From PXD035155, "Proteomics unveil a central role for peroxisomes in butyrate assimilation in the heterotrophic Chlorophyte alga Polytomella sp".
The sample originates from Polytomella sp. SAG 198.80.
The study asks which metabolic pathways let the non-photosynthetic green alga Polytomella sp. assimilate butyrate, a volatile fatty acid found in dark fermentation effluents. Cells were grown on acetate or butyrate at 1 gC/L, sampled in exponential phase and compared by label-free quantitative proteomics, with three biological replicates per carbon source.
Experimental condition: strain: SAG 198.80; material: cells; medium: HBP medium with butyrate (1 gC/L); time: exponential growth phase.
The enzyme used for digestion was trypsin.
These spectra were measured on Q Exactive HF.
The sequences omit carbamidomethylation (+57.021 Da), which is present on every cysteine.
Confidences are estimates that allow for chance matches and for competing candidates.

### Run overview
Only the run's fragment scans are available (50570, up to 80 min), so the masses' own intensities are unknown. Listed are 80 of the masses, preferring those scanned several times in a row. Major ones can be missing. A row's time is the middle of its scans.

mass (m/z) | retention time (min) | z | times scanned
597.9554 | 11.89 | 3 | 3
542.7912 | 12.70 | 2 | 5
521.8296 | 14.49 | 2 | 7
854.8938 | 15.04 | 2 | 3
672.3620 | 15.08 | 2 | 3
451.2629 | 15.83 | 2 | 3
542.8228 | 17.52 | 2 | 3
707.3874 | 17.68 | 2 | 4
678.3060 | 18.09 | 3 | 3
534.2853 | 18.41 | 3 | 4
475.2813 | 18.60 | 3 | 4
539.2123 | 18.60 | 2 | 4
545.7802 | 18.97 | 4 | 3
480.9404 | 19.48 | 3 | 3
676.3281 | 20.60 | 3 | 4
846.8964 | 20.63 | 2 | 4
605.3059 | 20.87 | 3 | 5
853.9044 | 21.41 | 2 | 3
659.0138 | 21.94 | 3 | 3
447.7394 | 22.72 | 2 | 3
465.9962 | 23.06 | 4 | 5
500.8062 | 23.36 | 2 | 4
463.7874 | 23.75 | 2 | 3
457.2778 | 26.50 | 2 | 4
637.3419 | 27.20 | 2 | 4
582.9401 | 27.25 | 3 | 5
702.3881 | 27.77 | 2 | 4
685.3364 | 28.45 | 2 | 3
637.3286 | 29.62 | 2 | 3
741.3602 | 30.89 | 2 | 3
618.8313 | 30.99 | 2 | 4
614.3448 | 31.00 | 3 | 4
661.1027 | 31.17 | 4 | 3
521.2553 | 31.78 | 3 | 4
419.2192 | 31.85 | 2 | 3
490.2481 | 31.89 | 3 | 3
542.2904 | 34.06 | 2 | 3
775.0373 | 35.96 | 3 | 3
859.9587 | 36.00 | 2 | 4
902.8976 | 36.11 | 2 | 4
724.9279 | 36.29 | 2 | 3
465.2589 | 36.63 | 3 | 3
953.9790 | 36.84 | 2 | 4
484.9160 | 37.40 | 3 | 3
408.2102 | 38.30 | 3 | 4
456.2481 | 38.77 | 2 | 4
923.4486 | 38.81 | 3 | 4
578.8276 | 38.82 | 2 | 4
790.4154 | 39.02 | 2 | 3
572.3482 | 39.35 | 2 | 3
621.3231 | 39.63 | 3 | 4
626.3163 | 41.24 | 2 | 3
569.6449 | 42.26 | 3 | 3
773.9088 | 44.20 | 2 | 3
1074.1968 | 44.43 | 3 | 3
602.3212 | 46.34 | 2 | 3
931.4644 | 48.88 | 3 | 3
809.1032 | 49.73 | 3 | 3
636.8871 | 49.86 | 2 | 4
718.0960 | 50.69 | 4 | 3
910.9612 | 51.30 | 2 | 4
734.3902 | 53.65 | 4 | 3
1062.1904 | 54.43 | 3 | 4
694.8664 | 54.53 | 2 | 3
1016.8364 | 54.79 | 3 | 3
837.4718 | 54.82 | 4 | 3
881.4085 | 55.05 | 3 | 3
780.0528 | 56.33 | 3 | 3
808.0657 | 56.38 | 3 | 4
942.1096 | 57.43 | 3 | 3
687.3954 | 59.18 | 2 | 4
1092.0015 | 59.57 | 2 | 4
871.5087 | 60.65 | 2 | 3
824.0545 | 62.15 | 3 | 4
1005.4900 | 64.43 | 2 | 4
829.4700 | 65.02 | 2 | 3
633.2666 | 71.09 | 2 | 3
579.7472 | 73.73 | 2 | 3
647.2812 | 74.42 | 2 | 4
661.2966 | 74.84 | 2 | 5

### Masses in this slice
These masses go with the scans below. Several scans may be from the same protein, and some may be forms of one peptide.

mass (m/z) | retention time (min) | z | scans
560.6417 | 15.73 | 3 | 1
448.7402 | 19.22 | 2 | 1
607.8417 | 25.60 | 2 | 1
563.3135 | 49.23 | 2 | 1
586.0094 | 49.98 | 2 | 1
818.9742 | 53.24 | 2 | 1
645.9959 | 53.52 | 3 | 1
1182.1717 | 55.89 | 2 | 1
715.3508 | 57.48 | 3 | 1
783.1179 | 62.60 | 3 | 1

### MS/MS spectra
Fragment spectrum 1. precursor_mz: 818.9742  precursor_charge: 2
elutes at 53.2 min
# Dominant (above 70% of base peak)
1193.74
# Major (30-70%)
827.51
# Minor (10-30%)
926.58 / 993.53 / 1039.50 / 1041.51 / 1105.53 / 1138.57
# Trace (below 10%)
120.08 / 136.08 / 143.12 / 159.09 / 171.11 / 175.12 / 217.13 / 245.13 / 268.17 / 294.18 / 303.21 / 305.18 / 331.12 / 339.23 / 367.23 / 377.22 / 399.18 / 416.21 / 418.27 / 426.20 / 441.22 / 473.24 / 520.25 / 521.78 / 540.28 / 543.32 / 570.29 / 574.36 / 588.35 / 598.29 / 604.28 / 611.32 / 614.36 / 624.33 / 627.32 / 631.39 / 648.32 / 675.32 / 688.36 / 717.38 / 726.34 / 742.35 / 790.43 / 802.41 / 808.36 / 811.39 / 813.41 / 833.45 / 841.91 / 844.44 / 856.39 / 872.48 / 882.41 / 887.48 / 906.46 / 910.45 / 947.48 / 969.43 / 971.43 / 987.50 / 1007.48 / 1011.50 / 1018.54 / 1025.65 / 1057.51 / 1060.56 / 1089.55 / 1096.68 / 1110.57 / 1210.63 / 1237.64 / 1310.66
Candidate: GSGELPAVVPVPVFIR [99%]
Matched peaks:
120.08: F immonium
143.12: AV-CO internal
171.11: AV internal
175.12: y1+
268.17: PAV internal
294.18: PVP internal
331.12: b4+
367.23: PAVV internal
426.20: b5-H2O+
614.36: y5-NH3+
631.39: y5+
827.51: y7+
926.58: y8+
1025.65: y9+
1096.68: y10+
1193.74: y11+

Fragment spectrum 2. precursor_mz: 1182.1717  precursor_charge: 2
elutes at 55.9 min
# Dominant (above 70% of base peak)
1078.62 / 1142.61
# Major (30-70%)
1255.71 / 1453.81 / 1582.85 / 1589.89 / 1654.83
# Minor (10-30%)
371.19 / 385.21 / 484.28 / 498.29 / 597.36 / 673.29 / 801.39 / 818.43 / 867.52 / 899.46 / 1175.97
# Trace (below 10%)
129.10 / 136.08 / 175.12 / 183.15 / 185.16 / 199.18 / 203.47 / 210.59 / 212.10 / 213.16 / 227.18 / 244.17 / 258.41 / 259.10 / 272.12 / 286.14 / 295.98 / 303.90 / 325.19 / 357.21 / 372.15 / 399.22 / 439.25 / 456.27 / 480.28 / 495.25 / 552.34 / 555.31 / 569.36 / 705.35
Candidate: LLGDVVIANGGVLPNINSM[Oxidation]LLPK [90%]
Matched peaks:
129.10: y1-H2O+
199.18: a2+
227.18: b2+
244.17: y2+
272.12: GDV internal
286.14: LGD internal
325.19: LPN internal
371.19: GDVV internal
385.21: LGDV internal
399.22: b4+
480.28: b5-H2O+
498.29: b5+
569.36: a6+
597.36: b6+
673.29: PNINSM[Oxidation] internal
818.43: y7+
867.52: y8-CH4SO+
1078.62: y10-CH4SO+
1142.61: y10+
1255.71: y11+
1582.85: y15+
1589.89: y16-CH4SO+

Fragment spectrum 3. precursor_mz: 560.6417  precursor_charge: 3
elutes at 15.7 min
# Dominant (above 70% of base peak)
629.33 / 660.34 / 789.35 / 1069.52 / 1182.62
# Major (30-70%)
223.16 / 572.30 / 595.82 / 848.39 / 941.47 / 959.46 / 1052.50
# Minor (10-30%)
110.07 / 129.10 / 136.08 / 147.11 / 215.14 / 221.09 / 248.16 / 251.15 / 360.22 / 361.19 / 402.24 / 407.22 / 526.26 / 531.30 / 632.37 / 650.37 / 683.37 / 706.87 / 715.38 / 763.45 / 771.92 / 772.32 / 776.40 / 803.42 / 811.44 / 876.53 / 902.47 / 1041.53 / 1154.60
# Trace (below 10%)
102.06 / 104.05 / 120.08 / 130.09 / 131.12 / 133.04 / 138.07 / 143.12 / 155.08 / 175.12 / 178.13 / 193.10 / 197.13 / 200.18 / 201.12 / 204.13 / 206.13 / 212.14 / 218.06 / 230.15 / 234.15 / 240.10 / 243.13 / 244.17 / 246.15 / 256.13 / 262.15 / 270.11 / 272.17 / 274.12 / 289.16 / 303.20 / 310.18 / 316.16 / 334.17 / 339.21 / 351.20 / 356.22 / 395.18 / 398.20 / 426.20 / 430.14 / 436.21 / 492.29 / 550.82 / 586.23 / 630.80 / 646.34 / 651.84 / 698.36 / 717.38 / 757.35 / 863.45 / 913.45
Candidate: HIQLAIRNDEELTK [99%]
Matched peaks:
102.06: E immonium
110.07: H immonium
129.10: y1-H2O+
130.09: y1-NH3+
147.11: y1+
223.16: a2+
230.15: y2-H2O+
248.16: y2+
251.15: b2+
361.19: b3-H2O+
492.29: b4+
531.30: b9++
595.82: b10++
660.34: b11++
706.87: y12-NH3++
715.38: y12++
771.92: y13++
848.39: y7+

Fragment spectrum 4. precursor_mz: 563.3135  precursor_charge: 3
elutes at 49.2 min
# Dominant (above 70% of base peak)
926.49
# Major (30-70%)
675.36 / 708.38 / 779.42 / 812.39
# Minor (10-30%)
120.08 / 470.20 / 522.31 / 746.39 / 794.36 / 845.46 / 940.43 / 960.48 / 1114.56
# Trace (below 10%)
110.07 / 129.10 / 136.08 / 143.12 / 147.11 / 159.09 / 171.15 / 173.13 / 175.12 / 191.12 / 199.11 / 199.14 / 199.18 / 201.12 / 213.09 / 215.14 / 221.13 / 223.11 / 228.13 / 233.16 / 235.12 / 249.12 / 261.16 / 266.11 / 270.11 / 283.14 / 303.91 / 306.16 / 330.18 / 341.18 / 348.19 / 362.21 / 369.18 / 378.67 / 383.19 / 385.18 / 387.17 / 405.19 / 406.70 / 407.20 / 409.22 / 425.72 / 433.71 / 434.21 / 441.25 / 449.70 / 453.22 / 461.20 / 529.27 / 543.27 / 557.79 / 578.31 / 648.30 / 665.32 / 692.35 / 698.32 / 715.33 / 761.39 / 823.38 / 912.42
Candidate: VTFLIGPDVAPHFFK [99%]
Matched peaks:
110.07: H immonium
120.08: F immonium
129.10: y1-H2O+
147.11: y1+
173.13: a2+
201.12: b2+
221.13: y3++
270.11: GPD internal
306.16: APH internal
330.18: b3-H2O+
348.19: b3+
362.21: TFL internal
369.18: GPDV internal
383.19: IGPD internal
441.25: y3+
453.22: APHF internal
529.27: y9++
557.79: y10++
578.31: y4+
675.36: y5+
746.39: y6+
845.46: y7+
960.48: y8+
1114.56: y10+

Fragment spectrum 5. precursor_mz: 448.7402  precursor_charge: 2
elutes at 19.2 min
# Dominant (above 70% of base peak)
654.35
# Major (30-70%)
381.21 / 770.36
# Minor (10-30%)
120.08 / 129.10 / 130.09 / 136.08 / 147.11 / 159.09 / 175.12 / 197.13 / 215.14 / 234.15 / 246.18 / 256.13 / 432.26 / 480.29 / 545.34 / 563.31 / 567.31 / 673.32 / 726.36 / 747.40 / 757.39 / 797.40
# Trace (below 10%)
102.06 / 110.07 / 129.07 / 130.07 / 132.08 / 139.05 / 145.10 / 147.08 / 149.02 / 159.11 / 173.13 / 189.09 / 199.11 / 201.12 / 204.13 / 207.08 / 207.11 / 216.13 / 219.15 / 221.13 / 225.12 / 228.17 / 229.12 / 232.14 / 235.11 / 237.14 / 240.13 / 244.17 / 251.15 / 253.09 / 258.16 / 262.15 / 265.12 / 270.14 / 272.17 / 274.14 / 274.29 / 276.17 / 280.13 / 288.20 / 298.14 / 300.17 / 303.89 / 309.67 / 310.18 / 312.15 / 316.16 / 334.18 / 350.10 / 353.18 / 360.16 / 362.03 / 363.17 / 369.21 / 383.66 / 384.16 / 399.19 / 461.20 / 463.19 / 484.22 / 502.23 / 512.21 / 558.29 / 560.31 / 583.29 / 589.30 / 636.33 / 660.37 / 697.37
Candidate: ELSSVFSK [99%]
Matched peaks:
102.06: a1+
120.08: F immonium
129.10: y1-H2O+
130.09: y1-NH3+
147.11: y1+
173.13: LS-CO internal
201.12: LS internal
207.11: FS-CO internal
215.14: a2+
216.13: y2-H2O+
225.12: b2-H2O+
234.15: y2+
235.11: FS internal
256.13: SSV-H2O internal
274.14: SSV internal
312.15: b3-H2O+
334.18: SVF internal
381.21: y3+
399.19: b4-H2O+
480.29: y4+
567.31: y5+
636.33: y6-H2O+
654.35: y6+

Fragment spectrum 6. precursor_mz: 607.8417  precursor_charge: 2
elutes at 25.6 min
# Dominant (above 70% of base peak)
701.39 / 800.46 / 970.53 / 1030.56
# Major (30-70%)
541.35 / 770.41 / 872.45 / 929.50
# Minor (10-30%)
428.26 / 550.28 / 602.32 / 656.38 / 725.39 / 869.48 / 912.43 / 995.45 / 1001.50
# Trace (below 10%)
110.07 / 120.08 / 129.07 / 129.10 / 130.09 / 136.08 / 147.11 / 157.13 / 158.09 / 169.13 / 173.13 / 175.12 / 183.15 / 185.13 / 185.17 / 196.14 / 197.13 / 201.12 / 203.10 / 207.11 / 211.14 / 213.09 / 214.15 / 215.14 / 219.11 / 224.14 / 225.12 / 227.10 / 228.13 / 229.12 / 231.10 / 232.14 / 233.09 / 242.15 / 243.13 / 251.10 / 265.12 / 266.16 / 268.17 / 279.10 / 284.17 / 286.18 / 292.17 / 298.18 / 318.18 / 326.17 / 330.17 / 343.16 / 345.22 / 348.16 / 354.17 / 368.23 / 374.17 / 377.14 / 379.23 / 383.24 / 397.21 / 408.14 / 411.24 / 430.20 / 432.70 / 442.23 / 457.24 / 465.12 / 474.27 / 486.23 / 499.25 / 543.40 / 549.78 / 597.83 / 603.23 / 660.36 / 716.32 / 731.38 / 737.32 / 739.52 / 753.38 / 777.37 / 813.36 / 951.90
Candidate: ALTEVVQEGLR [99%]
Matched peaks:
157.13: a2+
158.09: y1-NH3+
175.12: y1+
185.13: b2+
268.17: b3-H2O+
286.18: b3+
330.17: TEV internal
345.22: y3+
397.21: b4-H2O+
457.24: y4-NH3+
474.27: y4+
602.32: y5+
701.39: y6+
800.46: y7+
929.50: y8+
1030.56: y9+

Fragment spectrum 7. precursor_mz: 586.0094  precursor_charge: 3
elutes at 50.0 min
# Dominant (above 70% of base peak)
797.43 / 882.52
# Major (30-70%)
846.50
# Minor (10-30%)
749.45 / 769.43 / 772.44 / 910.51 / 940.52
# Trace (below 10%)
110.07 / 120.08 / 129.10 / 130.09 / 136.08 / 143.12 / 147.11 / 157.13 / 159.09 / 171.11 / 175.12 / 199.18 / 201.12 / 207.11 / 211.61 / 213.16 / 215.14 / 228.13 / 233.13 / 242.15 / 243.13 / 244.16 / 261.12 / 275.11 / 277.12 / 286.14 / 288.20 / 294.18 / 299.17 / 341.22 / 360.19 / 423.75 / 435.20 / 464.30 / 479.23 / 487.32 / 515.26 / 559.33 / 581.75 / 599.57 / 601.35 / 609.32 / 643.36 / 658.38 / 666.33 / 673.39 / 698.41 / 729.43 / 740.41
Candidate: RPPIFEGIPYVGGLIK [90%]
Matched peaks:
120.08: F immonium
129.10: y1-H2O+
130.09: y1-NH3+
136.08: Y immonium
143.12: GI-CO internal
147.11: y1+
171.11: GI internal
228.13: GGL internal
233.13: PY-CO internal
244.16: y5++
261.12: PY internal
277.12: FE internal
341.22: GGLI internal
360.19: PYV internal
423.75: y8++
464.30: b4+
487.32: y5+
740.41: b6+
749.45: y7+
769.43: a7+
797.43: b7+
846.50: y8+
882.52: a8+
910.51: b8+

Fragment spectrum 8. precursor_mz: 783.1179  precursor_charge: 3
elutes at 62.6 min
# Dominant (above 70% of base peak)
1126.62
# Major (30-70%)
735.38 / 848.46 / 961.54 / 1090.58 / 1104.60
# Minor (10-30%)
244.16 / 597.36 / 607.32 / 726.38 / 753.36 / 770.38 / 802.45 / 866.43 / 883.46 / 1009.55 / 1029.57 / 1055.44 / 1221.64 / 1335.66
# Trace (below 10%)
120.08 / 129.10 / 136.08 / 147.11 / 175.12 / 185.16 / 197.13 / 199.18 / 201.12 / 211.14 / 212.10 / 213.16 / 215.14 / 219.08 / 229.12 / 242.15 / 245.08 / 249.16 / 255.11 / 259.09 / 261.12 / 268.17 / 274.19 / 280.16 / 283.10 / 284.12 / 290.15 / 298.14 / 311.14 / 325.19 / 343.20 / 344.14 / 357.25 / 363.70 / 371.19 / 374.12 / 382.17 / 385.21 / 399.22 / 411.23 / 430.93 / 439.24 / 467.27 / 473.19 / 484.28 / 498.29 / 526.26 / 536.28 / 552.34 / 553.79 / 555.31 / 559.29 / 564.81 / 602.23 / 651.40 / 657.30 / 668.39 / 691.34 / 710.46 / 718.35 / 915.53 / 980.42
Against scan 2, the neutral mass is about 16.00 Da lighter. The peaks in common include that scan's b4+, b5+, b6+ and y2+. Moved by the same mass: scan 2's y7+ to 802.45, y10+ to 1126.62.
Candidate: LLGDVVIANGGVLPNINSMLLPK [99%]
Matched peaks:
129.10: y1-H2O+
147.11: y1+
199.18: a2+
244.16: y2+
325.19: LPN internal
357.25: y3+
371.19: GDVV internal
385.21: LGDV internal
399.22: b4+
498.29: b5+
526.26: PNINS internal
555.31: y10-NH3++
597.36: b6+
657.30: PNINSM internal
710.46: b7+
802.45: y7+
915.53: y8+
1009.55: b11+
1029.57: y9+
1126.62: y10+

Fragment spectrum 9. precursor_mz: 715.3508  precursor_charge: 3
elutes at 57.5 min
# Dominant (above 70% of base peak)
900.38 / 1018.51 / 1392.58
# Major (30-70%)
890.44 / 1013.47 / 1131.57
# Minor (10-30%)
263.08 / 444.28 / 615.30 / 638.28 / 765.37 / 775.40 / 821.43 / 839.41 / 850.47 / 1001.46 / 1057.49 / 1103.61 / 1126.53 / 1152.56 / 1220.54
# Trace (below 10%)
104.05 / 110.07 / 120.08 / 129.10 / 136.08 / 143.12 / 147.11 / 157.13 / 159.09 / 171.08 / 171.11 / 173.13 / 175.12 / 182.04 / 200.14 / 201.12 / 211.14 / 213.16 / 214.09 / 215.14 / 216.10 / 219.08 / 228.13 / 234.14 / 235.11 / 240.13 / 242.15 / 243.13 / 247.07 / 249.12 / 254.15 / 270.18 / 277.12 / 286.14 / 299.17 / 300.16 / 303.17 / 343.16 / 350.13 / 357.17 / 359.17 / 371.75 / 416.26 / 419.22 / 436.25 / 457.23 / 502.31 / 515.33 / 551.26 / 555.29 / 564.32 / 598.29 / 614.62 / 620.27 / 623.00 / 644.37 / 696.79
Candidate: HGNELSFDILQDMEVLQR [99%]
Matched peaks:
104.05: M immonium
110.07: H immonium
120.08: F immonium
173.13: LS-CO internal
175.12: y1+
201.12: LS internal
213.16: VL internal
215.14: EL-CO internal
219.08: DM-CO internal
235.11: SF internal
242.15: LQ internal
243.13: EL internal
247.07: DM internal
303.17: y2+
357.17: NEL internal
416.26: y3+
515.33: y4+
551.26: b5+
620.27: b6-H2O+
638.28: b6+
644.37: y5+
775.40: y6+
890.44: y7+
900.38: b8+
1001.46: y8-NH3+
1013.47: b9+
1018.51: y8+
1126.53: b10+
1131.57: y9+

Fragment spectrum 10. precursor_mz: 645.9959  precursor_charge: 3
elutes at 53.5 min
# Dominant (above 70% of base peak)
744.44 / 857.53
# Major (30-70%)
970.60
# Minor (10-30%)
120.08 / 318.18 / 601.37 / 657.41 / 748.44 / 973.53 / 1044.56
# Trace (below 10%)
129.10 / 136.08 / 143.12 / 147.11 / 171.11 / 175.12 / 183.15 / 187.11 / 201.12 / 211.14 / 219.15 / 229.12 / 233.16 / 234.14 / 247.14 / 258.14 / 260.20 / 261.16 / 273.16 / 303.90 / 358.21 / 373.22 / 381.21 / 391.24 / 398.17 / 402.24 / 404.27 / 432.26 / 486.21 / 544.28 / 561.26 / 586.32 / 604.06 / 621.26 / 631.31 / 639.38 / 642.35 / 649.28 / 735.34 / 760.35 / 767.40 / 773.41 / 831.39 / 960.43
Candidate: KYVPLFVEEAESYFSK [99%]
Matched peaks:
120.08: F immonium
129.10: y1-H2O+
136.08: Y immonium
147.11: y1+
234.14: y2+
358.21: PLF internal
373.22: b3-H2O+
381.21: y3+
391.24: b3+
398.17: SYF internal
544.28: y4+
601.37: b5+
631.31: y5+
748.44: b6+
760.35: y6+
831.39: y7+
960.43: y8+

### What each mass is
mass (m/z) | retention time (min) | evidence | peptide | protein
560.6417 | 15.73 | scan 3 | HIQLAIRNDEELTK | Histone H2A (A0A7S0V360)
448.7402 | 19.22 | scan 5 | ELSSVFSK | Sterol 14-demethylase (A0A7S0UU60)
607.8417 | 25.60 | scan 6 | ALTEVVQEGLR | NADPH--hemoprotein reductase (A0A7S0YGA9)
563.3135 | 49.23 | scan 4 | VTFLIGPDVAPHFFK | Sterol 14-demethylase (A0A7S0UU60)
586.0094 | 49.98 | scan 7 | RPPIFEGIPYVGGLIK | Sterol 14-demethylase (A0A7S0UU60)
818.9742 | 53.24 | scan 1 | GSGELPAVVPVPVFIR | NADPH--hemoprotein reductase (A0A7S0YGA9)
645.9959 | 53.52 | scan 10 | KYVPLFVEEAESYFSK | Sterol 14-demethylase (A0A7S0UU60)
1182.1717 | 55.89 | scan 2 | LLGDVVIANGGVLPNINSM[Oxidation]LLPK | Histone H2A (A0A7S0V360)
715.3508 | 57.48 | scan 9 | HGNELSFDILQDMEVLQR | Sterol 14-demethylase (A0A7S0UU60)
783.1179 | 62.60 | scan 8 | LLGDVVIANGGVLPNINSMLLPK | Histone H2A (A0A7S0V360)

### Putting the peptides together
- Scans 1 and 6: 2 peptides of NADPH--hemoprotein reductase (PPAR00522_LOCUS5132, A0A7S0YGA9, Polytomella parva). These scans cover residues 81-96 and 226-236 of its 245 residues.
- Scans 2, 3 and 8: 2 peptides of Histone H2A (PPAR00522_LOCUS13584, A0A7S0V360, Polytomella parva). These scans cover residues 82-118 of its 130 residues.
- Scans 4, 5, 7, 9 and 10: 5 peptides of Sterol 14-demethylase (PPAR00522_LOCUS5680, A0A7S0UU60, Polytomella parva). These scans cover residues 37-52, 81-95, 145-160, 233-240 and 326-343 of its 490 residues.